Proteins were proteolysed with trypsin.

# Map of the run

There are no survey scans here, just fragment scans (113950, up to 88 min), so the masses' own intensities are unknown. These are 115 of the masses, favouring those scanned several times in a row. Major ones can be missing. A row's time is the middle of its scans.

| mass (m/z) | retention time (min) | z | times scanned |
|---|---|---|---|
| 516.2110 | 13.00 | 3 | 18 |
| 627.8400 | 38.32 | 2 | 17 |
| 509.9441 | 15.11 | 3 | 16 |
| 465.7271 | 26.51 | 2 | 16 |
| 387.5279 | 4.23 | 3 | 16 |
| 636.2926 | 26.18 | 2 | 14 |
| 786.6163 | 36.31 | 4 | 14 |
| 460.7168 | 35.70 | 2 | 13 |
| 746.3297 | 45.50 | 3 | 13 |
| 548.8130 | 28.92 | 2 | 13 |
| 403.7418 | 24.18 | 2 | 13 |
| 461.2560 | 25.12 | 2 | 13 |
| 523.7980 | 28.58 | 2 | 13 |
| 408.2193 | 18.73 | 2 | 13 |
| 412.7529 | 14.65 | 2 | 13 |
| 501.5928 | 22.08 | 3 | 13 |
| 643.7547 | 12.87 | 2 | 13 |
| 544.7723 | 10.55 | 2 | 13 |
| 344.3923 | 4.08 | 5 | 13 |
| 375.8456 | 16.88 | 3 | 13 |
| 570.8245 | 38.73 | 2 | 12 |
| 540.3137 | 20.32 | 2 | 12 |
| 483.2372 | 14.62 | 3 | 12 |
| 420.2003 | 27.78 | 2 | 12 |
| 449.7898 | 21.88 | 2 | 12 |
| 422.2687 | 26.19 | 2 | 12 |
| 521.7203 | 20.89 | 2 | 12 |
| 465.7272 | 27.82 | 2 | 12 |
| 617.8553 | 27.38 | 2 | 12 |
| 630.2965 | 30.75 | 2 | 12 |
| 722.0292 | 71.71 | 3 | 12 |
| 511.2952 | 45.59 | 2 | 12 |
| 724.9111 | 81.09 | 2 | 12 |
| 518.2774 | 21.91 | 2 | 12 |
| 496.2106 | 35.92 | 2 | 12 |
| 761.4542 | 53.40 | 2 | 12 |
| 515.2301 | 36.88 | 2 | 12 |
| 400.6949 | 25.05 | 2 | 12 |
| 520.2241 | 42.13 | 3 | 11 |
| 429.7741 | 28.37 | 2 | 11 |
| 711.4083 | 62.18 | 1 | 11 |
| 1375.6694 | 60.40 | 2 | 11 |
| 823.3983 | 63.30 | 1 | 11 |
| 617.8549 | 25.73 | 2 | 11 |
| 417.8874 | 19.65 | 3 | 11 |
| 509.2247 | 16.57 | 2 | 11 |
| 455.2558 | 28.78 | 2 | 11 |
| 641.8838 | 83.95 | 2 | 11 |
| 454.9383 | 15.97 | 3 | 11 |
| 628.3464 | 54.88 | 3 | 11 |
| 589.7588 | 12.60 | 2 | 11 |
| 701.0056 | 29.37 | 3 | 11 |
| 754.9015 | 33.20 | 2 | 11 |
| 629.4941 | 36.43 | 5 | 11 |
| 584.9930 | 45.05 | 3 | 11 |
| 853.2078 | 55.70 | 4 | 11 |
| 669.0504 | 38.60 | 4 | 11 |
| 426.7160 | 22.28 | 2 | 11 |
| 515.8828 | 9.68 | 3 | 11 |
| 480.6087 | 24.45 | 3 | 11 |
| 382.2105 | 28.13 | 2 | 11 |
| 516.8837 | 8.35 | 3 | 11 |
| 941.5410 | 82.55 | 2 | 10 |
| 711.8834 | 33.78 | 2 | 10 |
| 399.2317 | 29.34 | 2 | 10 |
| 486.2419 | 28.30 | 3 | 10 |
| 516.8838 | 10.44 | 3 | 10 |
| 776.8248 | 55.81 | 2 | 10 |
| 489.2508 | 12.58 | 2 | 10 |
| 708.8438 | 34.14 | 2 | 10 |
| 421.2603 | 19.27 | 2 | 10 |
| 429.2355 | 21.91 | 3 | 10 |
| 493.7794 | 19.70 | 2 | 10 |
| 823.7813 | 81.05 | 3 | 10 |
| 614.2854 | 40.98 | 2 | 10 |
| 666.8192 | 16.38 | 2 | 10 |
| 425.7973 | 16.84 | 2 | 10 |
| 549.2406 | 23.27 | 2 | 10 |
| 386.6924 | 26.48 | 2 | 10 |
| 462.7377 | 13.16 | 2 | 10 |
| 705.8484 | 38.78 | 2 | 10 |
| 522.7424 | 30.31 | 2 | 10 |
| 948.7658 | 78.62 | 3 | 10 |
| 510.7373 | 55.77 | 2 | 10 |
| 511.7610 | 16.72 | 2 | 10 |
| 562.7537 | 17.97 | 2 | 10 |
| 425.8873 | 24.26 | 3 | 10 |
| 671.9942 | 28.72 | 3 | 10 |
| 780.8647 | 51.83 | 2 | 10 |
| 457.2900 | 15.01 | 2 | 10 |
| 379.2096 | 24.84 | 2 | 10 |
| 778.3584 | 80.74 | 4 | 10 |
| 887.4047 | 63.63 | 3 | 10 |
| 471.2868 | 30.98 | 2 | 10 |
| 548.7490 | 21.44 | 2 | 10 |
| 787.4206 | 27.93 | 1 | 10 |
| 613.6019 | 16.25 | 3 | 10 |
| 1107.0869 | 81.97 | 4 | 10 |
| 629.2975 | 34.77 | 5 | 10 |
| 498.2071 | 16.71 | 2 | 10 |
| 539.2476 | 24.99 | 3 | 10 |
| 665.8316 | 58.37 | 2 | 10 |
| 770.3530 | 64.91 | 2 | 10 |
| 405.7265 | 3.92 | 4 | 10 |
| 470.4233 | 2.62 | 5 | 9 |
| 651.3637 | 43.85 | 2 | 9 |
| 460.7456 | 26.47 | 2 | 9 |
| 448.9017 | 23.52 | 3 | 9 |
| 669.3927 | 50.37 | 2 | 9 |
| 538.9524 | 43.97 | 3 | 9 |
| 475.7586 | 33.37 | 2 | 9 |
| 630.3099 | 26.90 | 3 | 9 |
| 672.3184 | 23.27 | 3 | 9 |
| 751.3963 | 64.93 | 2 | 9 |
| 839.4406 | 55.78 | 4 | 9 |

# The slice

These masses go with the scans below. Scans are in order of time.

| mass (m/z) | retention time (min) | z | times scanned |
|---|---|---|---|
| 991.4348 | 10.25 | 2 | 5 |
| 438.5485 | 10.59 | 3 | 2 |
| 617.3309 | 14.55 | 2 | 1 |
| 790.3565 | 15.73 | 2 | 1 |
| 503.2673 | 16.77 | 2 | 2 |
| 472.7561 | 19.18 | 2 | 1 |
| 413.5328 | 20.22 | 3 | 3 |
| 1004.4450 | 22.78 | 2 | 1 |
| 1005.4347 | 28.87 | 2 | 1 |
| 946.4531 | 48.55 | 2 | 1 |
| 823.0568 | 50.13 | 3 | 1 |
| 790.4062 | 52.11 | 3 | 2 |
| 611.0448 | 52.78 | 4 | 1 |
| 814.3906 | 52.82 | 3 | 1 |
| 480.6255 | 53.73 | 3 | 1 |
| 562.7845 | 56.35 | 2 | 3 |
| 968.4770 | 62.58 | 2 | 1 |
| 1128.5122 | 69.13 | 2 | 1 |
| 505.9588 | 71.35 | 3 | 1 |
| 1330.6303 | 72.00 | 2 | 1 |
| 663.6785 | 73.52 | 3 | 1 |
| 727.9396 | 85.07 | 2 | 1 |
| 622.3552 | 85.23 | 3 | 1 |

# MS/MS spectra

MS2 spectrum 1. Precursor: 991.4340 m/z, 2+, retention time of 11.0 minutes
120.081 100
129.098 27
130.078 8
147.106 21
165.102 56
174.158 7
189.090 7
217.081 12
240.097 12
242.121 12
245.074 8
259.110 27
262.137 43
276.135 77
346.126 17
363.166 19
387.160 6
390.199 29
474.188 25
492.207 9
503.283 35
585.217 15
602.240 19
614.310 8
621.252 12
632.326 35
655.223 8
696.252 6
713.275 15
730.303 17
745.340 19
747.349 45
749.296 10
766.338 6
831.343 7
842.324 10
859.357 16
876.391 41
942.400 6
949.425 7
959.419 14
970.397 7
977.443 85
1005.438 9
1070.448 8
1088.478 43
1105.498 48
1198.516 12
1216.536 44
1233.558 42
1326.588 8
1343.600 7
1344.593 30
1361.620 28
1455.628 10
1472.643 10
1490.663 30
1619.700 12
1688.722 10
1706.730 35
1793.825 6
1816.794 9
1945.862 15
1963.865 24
Peaks accounted for: {"120.081": "imm(F)", "217.081": "internal SE", "259.110": "b2-NH3", "262.137": "y2", "276.135": "b2", "346.126": "internal SEE", "363.166": "b3", "390.199": "y3", "492.207": "b4", "503.283": "y4", "614.310": "y5-H2O", "621.252": "b5", "632.326": "y5", "747.349": "y6", "859.357": "b7-H2O", "876.391": "y7", "959.419": "y8-H2O", "977.443": "y8", "1005.438": "b8", "1088.478": "b9-H2O", "1105.498": "y9", "1216.536": "y10-NH3", "1233.558": "y10", "1343.600": "y11-H2O", "1344.593": "y11-NH3", "1361.620": "y11", "1472.643": "y12-H2O", "1490.663": "y12", "1619.700": "y13", "1688.722": "y14-H2O", "1706.730": "y14", "1816.794": "y15-H2O"}
Shortlist:
  FQSEEQQQTEDELQDK | 99%

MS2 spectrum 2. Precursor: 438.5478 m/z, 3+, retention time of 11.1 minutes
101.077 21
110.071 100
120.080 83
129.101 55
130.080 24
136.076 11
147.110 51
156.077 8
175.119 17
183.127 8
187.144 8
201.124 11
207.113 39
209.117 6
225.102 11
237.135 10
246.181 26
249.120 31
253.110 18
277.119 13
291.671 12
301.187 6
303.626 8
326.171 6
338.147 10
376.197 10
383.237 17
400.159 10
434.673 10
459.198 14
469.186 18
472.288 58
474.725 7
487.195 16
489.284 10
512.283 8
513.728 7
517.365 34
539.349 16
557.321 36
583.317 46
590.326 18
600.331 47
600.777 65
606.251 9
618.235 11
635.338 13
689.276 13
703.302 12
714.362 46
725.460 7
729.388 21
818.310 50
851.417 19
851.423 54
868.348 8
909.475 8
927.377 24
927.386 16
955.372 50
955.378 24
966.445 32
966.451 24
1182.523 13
Peaks accounted for: {"110.071": "imm(H)", "120.080": "imm(F)", "129.101": "y1-H2O", "147.110": "y1", "201.124": "b2", "246.181": "y2", "338.147": "internal AEH", "383.237": "y3", "400.159": "internal FDH", "469.186": "internal HMAE", "474.725": "y8-H2O++", "487.195": "internal SFDH", "512.283": "y4", "583.317": "y5", "600.777": "y10++", "714.362": "y6", "851.417": "y7", "966.445": "y8", "1182.523": "y10-H2O"}
Shortlist:
  LSFDHMAEHVK | 99%

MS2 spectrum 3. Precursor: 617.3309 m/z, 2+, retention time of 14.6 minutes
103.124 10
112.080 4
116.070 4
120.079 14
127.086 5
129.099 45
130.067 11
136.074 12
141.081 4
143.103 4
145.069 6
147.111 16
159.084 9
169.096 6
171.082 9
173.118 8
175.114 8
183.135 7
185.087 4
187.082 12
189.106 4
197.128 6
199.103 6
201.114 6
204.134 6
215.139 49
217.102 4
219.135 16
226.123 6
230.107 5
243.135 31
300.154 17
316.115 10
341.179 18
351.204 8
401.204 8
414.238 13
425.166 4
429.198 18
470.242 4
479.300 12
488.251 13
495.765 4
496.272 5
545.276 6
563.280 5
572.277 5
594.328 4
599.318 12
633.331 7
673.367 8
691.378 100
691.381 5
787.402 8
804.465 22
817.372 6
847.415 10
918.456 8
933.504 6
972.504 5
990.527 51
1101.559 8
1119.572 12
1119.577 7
Peaks accounted for: {"120.079": "imm(F)", "147.111": "y1", "204.134": "y2", "215.139": "a2", "243.135": "b2", "300.154": "b3", "316.115": "internal EGE", "341.179": "internal PDK", "351.204": "y3", "401.204": "a4", "429.198": "b4", "479.300": "y4", "488.251": "internal PDKF", "495.765": "y9++", "496.272": "y9++ M+1", "545.276": "internal PDKFG", "594.328": "y5", "673.367": "y6-H2O", "691.378": "y6", "804.465": "y7", "933.504": "y8", "972.504": "y9-H2O", "990.527": "y9", "1101.559": "y10-H2O", "1119.572": "y10"}
Shortlist:
  LEGEIPDKFGK via the M+1 peak | 99%

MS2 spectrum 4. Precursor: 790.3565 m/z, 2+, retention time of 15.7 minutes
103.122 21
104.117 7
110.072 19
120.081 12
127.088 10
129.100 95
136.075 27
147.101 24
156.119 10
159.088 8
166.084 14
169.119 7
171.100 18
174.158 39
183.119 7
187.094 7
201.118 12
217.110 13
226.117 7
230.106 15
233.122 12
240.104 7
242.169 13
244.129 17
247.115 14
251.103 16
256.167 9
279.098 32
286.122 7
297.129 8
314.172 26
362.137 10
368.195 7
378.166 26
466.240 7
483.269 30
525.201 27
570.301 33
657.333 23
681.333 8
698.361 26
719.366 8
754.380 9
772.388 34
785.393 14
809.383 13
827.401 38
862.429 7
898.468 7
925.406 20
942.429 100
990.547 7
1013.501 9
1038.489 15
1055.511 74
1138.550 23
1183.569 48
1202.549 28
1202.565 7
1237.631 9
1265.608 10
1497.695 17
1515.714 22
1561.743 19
Peaks accounted for: {"136.075": "imm(Y)", "251.103": "a2", "279.098": "b2", "362.137": "internal DVM(+15.99)", "378.166": "b3", "466.240": "y4-NH3", "483.269": "y4", "525.201": "b4", "570.301": "y5", "681.333": "y6-NH3", "698.361": "y6", "809.383": "y7-H2O", "827.401": "y7", "925.406": "y8-NH3", "942.429": "y8", "1038.489": "y9-NH3", "1055.511": "y9", "1138.550": "y10-CH4SO", "1202.549": "y10"}
Shortlist:
  YDVM(+15.99)IDEQSPRPN | 99%

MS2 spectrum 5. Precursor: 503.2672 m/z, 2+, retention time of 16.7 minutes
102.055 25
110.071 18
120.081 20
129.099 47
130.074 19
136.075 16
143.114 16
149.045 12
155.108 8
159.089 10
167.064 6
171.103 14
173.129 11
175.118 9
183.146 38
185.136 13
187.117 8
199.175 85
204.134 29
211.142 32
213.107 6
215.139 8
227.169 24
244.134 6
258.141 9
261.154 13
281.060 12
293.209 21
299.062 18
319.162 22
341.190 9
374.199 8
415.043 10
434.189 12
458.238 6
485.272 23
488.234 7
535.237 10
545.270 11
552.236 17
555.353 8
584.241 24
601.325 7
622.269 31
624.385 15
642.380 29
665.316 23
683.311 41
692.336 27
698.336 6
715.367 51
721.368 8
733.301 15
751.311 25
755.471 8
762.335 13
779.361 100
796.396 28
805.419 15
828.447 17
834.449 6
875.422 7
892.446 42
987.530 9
Peaks accounted for: no assignments
Shortlist: no confident match

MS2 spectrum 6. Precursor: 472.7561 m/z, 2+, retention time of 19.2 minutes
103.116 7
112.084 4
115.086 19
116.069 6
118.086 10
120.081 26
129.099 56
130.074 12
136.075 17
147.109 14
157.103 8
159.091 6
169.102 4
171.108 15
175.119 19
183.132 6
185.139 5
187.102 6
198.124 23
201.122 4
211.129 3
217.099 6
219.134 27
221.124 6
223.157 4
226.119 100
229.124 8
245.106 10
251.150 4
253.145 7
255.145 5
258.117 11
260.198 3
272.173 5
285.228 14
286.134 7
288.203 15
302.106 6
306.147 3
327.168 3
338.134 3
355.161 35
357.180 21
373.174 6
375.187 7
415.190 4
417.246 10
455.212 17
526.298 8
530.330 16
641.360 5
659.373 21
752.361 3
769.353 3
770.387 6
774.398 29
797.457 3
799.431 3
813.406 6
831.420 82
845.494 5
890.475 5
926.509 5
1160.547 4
Peaks accounted for: {"175.119": "y1", "288.203": "y2", "417.246": "y3", "530.330": "y4", "641.360": "y5-H2O", "659.373": "y5", "770.387": "b7", "774.398": "y6", "813.406": "y7-H2O", "831.420": "y7"}
Shortlist:
  LGDEIEIR | 99%

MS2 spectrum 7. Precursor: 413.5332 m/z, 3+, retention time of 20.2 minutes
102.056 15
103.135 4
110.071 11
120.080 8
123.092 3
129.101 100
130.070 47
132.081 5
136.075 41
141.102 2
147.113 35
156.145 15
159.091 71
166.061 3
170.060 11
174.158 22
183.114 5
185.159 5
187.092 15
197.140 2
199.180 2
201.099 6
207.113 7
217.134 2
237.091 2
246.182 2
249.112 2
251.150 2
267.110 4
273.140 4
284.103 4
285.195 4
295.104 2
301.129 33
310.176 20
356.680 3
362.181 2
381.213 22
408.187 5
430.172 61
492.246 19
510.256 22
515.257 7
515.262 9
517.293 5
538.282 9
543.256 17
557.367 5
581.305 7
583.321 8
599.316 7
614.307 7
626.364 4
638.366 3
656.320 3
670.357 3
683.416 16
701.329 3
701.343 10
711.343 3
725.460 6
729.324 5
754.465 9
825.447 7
Peaks accounted for: {"102.056": "imm(E)", "110.071": "imm(H)", "129.101": "y1-H2O", "136.075": "imm(Y)", "147.113": "y1", "159.091": "imm(W)", "267.110": "internal HE", "301.129": "b2", "310.176": "y2", "381.213": "y3", "430.172": "b3", "492.246": "y4-H2O", "510.256": "y4", "515.262": "a4", "543.256": "b4"}
Shortlist:
  YHEIWEAYK | 99%

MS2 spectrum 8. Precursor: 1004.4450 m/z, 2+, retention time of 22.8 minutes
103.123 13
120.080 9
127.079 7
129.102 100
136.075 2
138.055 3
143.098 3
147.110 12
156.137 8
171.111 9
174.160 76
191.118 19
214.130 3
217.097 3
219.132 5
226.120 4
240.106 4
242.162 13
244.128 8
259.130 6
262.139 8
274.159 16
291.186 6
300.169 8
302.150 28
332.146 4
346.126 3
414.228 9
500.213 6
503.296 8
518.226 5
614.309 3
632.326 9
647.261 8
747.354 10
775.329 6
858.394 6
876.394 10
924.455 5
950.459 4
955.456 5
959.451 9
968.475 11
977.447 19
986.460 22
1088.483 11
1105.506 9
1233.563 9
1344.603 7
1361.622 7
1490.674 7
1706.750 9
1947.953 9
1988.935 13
Relative to scan 1, the neutral mass is about 26.02 Da heavier. The peaks in common include scan 1's y6, y7, y8, y9, y10, y11, y12 and y14. Shifted by that mass: that scan's b2 to 302.150, b4 to 518.226, b5 to 647.261.
Peaks accounted for: {"120.080": "imm(F)", "129.102": "y1-H2O", "147.110": "y1", "244.128": "y2-H2O", "262.139": "y2", "274.159": "a2", "302.150": "b2", "346.126": "internal SEE", "500.213": "b4-H2O", "518.226": "b4", "614.309": "y5-H2O", "632.326": "y5", "647.261": "b5", "747.354": "y6", "775.329": "b6", "858.394": "y7-H2O", "876.394": "y7", "977.447": "y8", "1088.483": "y9-NH3", "1105.506": "y9", "1233.563": "y10", "1344.603": "y11-NH3", "1361.622": "y11", "1490.674": "y12", "1706.750": "y14"}
Shortlist:
  (+26.02)-FQSEEQQQTEDELQDK | 85%
  something else | 15%

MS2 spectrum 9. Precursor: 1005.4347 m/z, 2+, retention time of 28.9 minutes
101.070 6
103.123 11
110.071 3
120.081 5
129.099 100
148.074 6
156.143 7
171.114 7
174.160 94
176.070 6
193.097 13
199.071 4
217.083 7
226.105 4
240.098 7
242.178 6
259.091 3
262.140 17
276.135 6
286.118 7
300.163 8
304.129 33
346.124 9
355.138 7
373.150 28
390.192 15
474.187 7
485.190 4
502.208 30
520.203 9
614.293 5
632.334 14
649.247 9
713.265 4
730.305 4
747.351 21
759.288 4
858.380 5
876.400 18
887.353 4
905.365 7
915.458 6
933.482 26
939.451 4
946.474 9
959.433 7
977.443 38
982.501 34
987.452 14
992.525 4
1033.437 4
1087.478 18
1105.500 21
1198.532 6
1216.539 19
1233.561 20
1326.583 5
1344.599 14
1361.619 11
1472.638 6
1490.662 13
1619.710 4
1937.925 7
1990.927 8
Against scan 1, this peptide measures about 28.00 Da heavier. Recurring here: that scan's y6, y7, y8, y9, y10, y11, y12 and y13. Shifted by that mass: scan 1's b2 to 304.129, b4 to 520.203, b5 to 649.247.
Peaks accounted for: {"101.070": "imm(Q)", "120.081": "imm(F)", "148.074": "a1", "176.070": "b1", "199.071": "internal SE-H2O", "217.083": "internal SE", "259.091": "internal EE", "262.140": "y2", "276.135": "a2", "286.118": "b2-H2O", "304.129": "b2", "346.124": "internal SEE", "373.150": "b3-H2O", "474.187": "internal QSEE", "520.203": "b4", "632.334": "y5", "649.247": "b5", "747.351": "y6", "759.288": "b6-H2O", "858.380": "y7-H2O", "876.400": "y7", "887.353": "b7-H2O", "905.365": "b7", "959.433": "y8-H2O", "977.443": "y8", "1087.478": "y9-H2O", "1105.500": "y9", "1216.539": "y10-NH3", "1233.561": "y10", "1344.599": "y11-NH3", "1361.619": "y11", "1472.638": "y12-H2O", "1490.662": "y12", "1619.710": "y13"}
Shortlist:
  (+27.99)-FQSEEQQQTEDELQDK | 90%

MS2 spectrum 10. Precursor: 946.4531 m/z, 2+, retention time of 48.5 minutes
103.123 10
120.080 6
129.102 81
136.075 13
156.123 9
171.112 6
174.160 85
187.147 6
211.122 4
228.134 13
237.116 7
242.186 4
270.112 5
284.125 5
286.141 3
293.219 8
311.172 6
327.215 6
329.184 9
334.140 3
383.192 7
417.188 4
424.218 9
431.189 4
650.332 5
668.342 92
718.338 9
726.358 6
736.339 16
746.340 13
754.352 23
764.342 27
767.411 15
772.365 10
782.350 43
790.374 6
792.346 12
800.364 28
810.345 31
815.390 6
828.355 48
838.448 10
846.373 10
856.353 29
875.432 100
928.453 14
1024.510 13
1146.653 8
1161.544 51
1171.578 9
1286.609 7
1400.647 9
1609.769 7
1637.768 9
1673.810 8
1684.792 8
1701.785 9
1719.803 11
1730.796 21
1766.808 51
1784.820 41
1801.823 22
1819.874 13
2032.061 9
Peaks accounted for: {"120.080": "imm(F)", "129.102": "y1-H2O", "136.075": "imm(Y)", "228.134": "b2", "311.172": "b3-H2O", "329.184": "b3", "334.140": "internal FDA", "424.218": "y4", "668.342": "y6", "767.411": "y7", "782.350": "y14++", "838.448": "y8", "1024.510": "y10", "1171.578": "y11", "1286.609": "y12", "1400.647": "y13"}
Shortlist:
  INTYNDFDAAVPFGGYK | 90%

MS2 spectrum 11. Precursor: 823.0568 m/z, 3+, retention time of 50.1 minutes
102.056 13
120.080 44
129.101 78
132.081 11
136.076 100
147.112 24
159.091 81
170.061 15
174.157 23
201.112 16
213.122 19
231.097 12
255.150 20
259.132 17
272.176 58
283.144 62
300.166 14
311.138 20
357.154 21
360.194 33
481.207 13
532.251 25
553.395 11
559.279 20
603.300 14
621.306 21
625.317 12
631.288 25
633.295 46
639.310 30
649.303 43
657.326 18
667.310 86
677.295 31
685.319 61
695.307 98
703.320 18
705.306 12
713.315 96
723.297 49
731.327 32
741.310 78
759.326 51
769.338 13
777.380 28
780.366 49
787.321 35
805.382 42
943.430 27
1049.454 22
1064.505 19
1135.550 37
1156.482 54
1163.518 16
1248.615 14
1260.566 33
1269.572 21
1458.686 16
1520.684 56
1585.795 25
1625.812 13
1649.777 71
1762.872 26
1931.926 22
Peaks accounted for: {"102.056": "imm(E)", "120.080": "imm(F)", "136.076": "imm(Y)", "283.144": "a2", "311.138": "b2", "360.194": "y4", "481.207": "internal YPGY", "532.251": "y6", "603.300": "b9++", "633.295": "y7", "703.320": "y13-H2O++", "780.366": "y8", "943.430": "y9", "1163.518": "y11", "1260.566": "y12", "1520.684": "y14"}
Shortlist:
  YFETYLKPYPGYYFTGDGAGR via the M+2 peak | 90%

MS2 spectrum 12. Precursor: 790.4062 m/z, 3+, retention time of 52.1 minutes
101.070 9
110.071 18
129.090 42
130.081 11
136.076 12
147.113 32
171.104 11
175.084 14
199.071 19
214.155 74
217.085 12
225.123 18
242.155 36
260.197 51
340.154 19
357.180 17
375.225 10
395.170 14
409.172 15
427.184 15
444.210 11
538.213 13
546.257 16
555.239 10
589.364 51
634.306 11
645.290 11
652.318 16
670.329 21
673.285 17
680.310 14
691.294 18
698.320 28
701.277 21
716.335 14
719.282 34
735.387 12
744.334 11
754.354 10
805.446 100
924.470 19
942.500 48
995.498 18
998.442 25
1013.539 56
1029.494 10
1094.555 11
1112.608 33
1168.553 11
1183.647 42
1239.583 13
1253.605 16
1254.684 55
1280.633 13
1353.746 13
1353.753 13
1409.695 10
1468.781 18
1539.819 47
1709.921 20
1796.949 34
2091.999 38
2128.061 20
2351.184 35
Peaks accounted for: {"101.070": "a1", "110.071": "imm(H)", "147.113": "y1", "214.155": "a2", "225.123": "b2-NH3", "260.197": "y2", "340.154": "b3-NH3", "357.180": "b3", "375.225": "y3", "427.184": "b4-NH3", "444.210": "b4", "546.257": "internal PSFVD", "555.239": "b5-H2O", "805.446": "y7", "942.500": "y8", "998.442": "b10-H2O", "1013.539": "y9", "1112.608": "y10", "1168.553": "b12-H2O", "1183.647": "y11", "1239.583": "b13-H2O", "1254.684": "y12", "1353.753": "y13", "1409.695": "b15-H2O", "1468.781": "y14", "1539.819": "y15", "1709.921": "y17", "1796.949": "y18", "2091.999": "b21-H2O", "2128.061": "y21"}
Shortlist:
  QIDSESGLADVAAVAHPSFVDIK | 99%

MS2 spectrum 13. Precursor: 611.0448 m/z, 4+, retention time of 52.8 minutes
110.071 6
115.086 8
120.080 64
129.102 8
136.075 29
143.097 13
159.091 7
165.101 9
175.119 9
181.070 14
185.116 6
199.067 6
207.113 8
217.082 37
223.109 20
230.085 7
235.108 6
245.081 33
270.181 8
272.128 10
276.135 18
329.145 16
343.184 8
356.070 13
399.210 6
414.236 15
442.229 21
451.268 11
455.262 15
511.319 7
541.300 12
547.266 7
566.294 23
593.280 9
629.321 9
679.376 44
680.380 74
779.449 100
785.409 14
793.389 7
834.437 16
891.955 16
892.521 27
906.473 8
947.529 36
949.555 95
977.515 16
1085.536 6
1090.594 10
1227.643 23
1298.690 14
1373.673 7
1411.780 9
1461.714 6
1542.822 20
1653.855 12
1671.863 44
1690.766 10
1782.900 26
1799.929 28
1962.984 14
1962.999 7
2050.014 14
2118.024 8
Peaks accounted for: {"110.071": "imm(H)", "120.080": "imm(F)", "129.102": "y1-H2O", "136.075": "imm(Y)", "217.082": "a2", "245.081": "b2", "455.262": "y4", "793.389": "y7", "891.955": "y16-NH3++", "906.473": "y8", "977.515": "y9", "1090.594": "y10", "1227.643": "y11", "1298.690": "y12", "1411.780": "y13", "1542.822": "y14", "1653.855": "y15-H2O", "1671.863": "y15", "1782.900": "y16-NH3", "1799.929": "y16", "1962.984": "y17", "2050.014": "y18"}
Shortlist:
  DEFSYQEMIAHLALNSHPNPK | 99%
Likely co-fragmented peptide: GDVGLVIDYIR [z=2] - y1 175.119, b4 329.145, b5 442.229, y3 451.268, b6 541.300, y4 566.294, y5 679.376

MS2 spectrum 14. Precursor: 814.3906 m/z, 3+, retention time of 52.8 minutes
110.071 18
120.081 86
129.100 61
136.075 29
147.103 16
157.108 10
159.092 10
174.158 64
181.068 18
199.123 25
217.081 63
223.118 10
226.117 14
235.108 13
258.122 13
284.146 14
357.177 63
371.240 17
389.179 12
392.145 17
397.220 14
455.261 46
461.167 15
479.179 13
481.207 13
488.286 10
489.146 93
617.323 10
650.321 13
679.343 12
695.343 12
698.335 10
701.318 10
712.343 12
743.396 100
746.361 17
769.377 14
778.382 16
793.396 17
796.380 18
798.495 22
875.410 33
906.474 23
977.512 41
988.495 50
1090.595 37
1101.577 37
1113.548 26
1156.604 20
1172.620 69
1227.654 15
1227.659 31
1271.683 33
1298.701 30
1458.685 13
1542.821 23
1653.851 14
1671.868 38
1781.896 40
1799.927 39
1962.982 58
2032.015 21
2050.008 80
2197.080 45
The same neutral mass as scan 13, in a different charge state and at about the same time. Shared peaks include that scan's y10, y11, y12, y14, y15, y16, y17 and y18.
Peaks accounted for: {"110.071": "imm(H)", "120.081": "imm(F)", "129.100": "y1-H2O", "136.075": "imm(Y)", "217.081": "a2", "235.108": "internal FS", "392.145": "b3", "455.261": "y4", "461.167": "b4-H2O", "479.179": "b4", "679.343": "y6", "793.396": "y7", "906.474": "y8", "977.512": "y9", "1090.595": "y10", "1227.659": "y11", "1298.701": "y12", "1542.821": "y14", "1653.851": "y15-H2O", "1671.868": "y15", "1781.896": "y16-H2O", "1799.927": "y16", "1962.982": "y17", "2032.015": "y18-H2O", "2050.008": "y18", "2197.080": "y19"}
Shortlist:
  DEFSYQEMIAHLALNSHPNPK | 99%

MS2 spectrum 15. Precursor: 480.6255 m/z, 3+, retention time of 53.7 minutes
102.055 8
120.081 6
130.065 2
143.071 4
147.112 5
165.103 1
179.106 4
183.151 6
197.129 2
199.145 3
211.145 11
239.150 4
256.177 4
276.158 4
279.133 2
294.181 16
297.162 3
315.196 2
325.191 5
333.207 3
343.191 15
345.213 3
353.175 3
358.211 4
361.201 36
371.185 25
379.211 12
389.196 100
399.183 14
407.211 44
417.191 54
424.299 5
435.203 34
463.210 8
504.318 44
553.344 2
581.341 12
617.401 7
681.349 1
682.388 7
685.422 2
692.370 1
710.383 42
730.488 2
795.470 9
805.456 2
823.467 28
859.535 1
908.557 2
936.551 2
Peaks accounted for: {"102.055": "imm(E)", "120.081": "b2-NH3++", "147.112": "y1", "239.150": "b2-NH3", "256.177": "b2", "294.181": "y2", "358.211": "internal PLF", "504.318": "y4", "553.344": "a5", "581.341": "b5", "617.401": "y5", "682.388": "a6", "692.370": "b6-H2O", "710.383": "b6", "730.488": "y6", "795.470": "a7", "805.456": "b7-H2O", "823.467": "b7", "859.535": "y7", "908.557": "a8", "936.551": "b8"}
Shortlist:
  VRPVEELIPLFK | 99%

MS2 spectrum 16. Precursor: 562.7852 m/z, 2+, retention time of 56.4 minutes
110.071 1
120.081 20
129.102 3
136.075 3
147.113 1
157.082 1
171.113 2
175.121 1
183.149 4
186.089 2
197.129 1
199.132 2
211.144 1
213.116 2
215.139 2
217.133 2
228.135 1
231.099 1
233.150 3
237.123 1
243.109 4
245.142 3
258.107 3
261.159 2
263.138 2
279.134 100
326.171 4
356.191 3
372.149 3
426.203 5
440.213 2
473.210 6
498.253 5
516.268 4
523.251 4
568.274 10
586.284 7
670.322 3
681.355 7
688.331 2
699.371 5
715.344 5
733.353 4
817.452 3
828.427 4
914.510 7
Peaks accounted for: {"120.081": "imm(F)", "136.075": "imm(Y)", "171.113": "b2", "186.089": "internal GQ", "197.129": "internal TL-H2O", "215.139": "internal TL", "228.135": "b3", "231.099": "internal ET", "243.109": "internal GGQ", "258.107": "internal QE", "261.159": "internal LF", "279.134": "y2", "356.191": "b4", "372.149": "internal GGQE", "426.203": "y3", "568.274": "b6-H2O", "586.284": "b6", "681.355": "b7-H2O", "699.371": "b7", "828.427": "b8-H2O"}
Shortlist:
  IGGQETLFPY | 99%

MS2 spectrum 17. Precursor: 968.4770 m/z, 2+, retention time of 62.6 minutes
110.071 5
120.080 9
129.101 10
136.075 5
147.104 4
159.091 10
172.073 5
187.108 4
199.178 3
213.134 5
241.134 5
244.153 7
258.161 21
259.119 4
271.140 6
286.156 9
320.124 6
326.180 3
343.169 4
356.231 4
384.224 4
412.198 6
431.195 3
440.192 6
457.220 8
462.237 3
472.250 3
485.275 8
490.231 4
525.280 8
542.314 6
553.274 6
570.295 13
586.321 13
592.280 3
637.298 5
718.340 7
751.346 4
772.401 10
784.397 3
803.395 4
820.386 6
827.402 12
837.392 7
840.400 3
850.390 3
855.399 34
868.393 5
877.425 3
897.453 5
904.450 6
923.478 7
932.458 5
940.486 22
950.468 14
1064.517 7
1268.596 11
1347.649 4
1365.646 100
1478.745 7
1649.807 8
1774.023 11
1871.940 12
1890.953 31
Peaks accounted for: {"120.080": "imm(F)", "136.075": "imm(Y)", "159.091": "imm(W)", "172.073": "internal GN", "258.161": "a2", "271.140": "internal VGN", "286.156": "b2", "384.224": "internal VGNL", "431.195": "internal PGFE", "440.192": "b4-NH3", "457.220": "b4", "485.275": "y5", "542.314": "a5", "553.274": "b5-NH3", "570.295": "b5", "586.321": "y6", "772.401": "y7", "1064.517": "y9", "1268.596": "y11", "1347.649": "y12-H2O", "1365.646": "y12", "1478.745": "y13", "1649.807": "y15"}
Shortlist:
  WVGNLPGFEYWTGPSPK via the M+1 peak | 99%

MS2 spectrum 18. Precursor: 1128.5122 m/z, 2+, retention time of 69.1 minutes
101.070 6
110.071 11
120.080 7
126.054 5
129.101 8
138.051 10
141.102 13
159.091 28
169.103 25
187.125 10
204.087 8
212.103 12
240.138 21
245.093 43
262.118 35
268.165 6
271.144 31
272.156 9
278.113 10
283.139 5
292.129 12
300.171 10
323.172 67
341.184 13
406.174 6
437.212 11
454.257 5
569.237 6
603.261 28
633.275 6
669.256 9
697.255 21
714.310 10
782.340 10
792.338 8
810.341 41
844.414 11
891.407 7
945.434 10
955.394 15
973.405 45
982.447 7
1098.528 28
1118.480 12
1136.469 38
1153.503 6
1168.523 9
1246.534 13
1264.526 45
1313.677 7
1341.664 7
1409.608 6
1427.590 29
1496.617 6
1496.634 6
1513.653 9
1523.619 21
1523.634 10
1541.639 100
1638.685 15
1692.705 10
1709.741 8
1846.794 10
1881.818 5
Peaks accounted for: {"101.070": "imm(Q)", "110.071": "imm(H)", "159.091": "imm(W)", "212.103": "internal NP", "262.118": "y2", "278.113": "internal YN", "283.139": "internal NPA", "292.129": "internal YQ", "300.171": "internal IW", "341.184": "internal PAAT", "406.174": "internal QYN", "569.237": "internal YQYN", "697.255": "b5", "792.338": "b6-H2O", "810.341": "b6", "955.394": "b7-H2O", "973.405": "b7", "1136.469": "b8", "1264.526": "b9", "1427.590": "b10", "1523.619": "b11-H2O", "1541.639": "b11", "1638.685": "b12", "1692.705": "b13-NH3", "1881.818": "b15"}
Shortlist:
  EEDWHLYYQYNPAATIWG | 90%

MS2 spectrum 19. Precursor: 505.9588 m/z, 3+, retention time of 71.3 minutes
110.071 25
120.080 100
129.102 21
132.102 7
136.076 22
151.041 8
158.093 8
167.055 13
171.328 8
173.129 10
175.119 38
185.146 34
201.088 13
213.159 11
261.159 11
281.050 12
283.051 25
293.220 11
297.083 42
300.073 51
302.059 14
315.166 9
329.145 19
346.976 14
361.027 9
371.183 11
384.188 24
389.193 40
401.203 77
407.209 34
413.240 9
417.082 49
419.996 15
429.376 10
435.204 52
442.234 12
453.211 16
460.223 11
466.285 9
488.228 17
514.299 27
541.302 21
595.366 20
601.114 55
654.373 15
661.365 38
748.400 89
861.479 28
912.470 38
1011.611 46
Peaks accounted for: {"120.080": "imm(F)", "158.093": "y1-NH3", "175.119": "y1", "213.159": "b2", "329.145": "internal AEQ", "384.188": "y3-NH3", "413.240": "b4", "514.299": "y4", "541.302": "b5", "654.373": "b6", "661.365": "y5", "748.400": "y6", "861.479": "y7"}
Shortlist:
  VLAEQILSFLPER via the M+1 peak | 99%

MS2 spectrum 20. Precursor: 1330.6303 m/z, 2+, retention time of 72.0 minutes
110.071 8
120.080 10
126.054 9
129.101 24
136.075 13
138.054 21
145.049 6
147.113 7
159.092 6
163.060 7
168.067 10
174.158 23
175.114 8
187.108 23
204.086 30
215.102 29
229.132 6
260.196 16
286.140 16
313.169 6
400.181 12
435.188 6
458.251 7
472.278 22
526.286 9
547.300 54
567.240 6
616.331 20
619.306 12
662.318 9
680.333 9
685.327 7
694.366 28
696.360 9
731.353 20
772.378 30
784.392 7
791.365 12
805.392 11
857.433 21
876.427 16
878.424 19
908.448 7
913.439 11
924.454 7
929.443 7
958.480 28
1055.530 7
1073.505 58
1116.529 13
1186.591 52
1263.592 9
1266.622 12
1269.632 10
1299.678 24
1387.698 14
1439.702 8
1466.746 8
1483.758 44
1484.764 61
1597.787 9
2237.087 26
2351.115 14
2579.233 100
Peaks accounted for: no assignments
Shortlist: no peptide assigned

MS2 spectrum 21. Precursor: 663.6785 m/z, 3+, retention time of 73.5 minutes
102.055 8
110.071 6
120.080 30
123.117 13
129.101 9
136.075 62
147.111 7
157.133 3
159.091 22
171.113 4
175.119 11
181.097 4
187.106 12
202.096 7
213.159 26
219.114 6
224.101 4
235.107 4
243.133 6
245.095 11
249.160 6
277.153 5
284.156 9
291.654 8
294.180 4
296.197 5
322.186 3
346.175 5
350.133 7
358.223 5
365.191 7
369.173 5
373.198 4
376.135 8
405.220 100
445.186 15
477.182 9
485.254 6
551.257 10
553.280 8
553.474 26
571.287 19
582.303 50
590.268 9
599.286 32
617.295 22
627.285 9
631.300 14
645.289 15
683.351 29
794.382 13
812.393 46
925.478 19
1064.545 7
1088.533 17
Peaks accounted for: {"102.055": "imm(E)", "120.080": "imm(F)", "136.075": "imm(Y)", "175.119": "y1", "213.159": "b2", "243.133": "internal LE", "245.095": "internal PM(+15.99)", "249.160": "internal LY-CO", "277.153": "internal LY", "291.654": "y4++", "322.186": "y2", "376.135": "internal PM(+15.99)M", "477.182": "internal PM(+15.99)MT", "485.254": "y3", "582.303": "y4", "590.268": "internal PM(+15.99)MTL", "683.351": "y5", "794.382": "y6-H2O", "812.393": "y6", "925.478": "y7", "1064.545": "b9", "1088.533": "y8"}
Shortlist:
  VIVPM(+15.99)MTLYLETPYFR | 50%
  VIVPMM(+15.99)TLYLETPYFR | 50%

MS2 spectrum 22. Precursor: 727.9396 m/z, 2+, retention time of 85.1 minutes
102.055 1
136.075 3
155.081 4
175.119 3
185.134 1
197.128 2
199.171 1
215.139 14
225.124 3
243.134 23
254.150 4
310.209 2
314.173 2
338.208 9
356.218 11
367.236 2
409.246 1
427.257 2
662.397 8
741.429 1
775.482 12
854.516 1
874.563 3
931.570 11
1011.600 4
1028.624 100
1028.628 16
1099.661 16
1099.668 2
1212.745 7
Peaks accounted for: {"102.055": "a1", "155.081": "internal PG", "175.119": "y1", "215.139": "a2", "225.124": "b2-H2O", "243.134": "b2", "254.150": "internal PGV", "338.208": "b3-H2O", "356.218": "b3", "367.236": "internal PGVL", "409.246": "b4-H2O", "427.257": "b4", "662.397": "y5", "775.482": "y6", "931.570": "y8", "1011.600": "y9-NH3", "1028.624": "y9", "1099.661": "y10", "1212.745": "y11"}
Shortlist:
  ELLAPGVLFNLIR | 99%

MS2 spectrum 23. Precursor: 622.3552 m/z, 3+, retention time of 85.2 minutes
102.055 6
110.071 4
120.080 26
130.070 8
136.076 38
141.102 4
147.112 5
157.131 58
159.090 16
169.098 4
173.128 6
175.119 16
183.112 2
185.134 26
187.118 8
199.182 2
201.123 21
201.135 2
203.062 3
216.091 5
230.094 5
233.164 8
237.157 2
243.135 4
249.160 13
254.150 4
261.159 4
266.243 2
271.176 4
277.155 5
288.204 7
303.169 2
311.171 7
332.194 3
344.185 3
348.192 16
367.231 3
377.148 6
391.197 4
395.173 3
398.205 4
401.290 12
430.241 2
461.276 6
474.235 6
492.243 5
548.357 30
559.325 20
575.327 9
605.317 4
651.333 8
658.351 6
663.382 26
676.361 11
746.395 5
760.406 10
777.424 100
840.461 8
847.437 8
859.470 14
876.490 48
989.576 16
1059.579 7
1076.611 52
Peaks accounted for: {"120.080": "imm(F)", "136.076": "imm(Y)", "157.131": "a2", "173.128": "internal LS-CO", "175.119": "y1", "183.112": "internal LS-H2O", "201.123": "internal LS", "233.164": "internal FI-CO", "249.160": "internal IY-CO", "261.159": "internal FI", "271.176": "y2-NH3", "277.155": "internal IY", "288.204": "y2", "332.194": "y5++", "348.192": "b3", "377.148": "internal NDF", "391.197": "internal YIN", "401.290": "y3", "430.241": "y7-NH3++", "461.276": "b4", "492.243": "internal YINT", "548.357": "y4", "575.327": "b5", "658.351": "b6-H2O", "663.382": "y5", "676.361": "b6", "760.406": "y6-NH3", "777.424": "y6", "876.490": "b8", "989.576": "b9", "1059.579": "y9-NH3", "1076.611": "y9"}
Shortlist:
  AIYINTLSLVNDFIIR | 99%

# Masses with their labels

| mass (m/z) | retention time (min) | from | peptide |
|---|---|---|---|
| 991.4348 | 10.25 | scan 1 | FQSEEQQQTEDELQDK |
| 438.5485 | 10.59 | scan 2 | LSFDHMAEHVK |
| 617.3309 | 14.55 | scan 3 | LEGEIPDKFGK via the M+1 peak |
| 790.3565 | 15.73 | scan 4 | YDVM(+15.99)IDEQSPRPN |
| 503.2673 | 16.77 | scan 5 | no label |
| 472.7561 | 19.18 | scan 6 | LGDEIEIR |
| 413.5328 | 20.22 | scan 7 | YHEIWEAYK |
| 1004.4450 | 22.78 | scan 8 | (+26.02)-FQSEEQQQTEDELQDK |
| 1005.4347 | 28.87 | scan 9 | (+27.99)-FQSEEQQQTEDELQDK |
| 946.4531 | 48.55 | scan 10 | INTYNDFDAAVPFGGYK |
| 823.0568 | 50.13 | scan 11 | YFETYLKPYPGYYFTGDGAGR via the M+2 peak |
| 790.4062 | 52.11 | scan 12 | QIDSESGLADVAAVAHPSFVDIK |
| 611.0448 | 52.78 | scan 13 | DEFSYQEMIAHLALNSHPNPK |
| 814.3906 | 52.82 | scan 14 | DEFSYQEMIAHLALNSHPNPK |
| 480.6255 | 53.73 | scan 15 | VRPVEELIPLFK |
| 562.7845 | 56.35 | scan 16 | IGGQETLFPY |
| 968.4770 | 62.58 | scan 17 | WVGNLPGFEYWTGPSPK via the M+1 peak |
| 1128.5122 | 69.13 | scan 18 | EEDWHLYYQYNPAATIWG |
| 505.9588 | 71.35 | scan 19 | VLAEQILSFLPER via the M+1 peak |
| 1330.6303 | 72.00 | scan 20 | no label |
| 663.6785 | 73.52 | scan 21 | VIVPM(+15.99)MTLYLETPYFR (site uncertain) |
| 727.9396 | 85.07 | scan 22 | ELLAPGVLFNLIR |
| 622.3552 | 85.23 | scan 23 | AIYINTLSLVNDFIIR |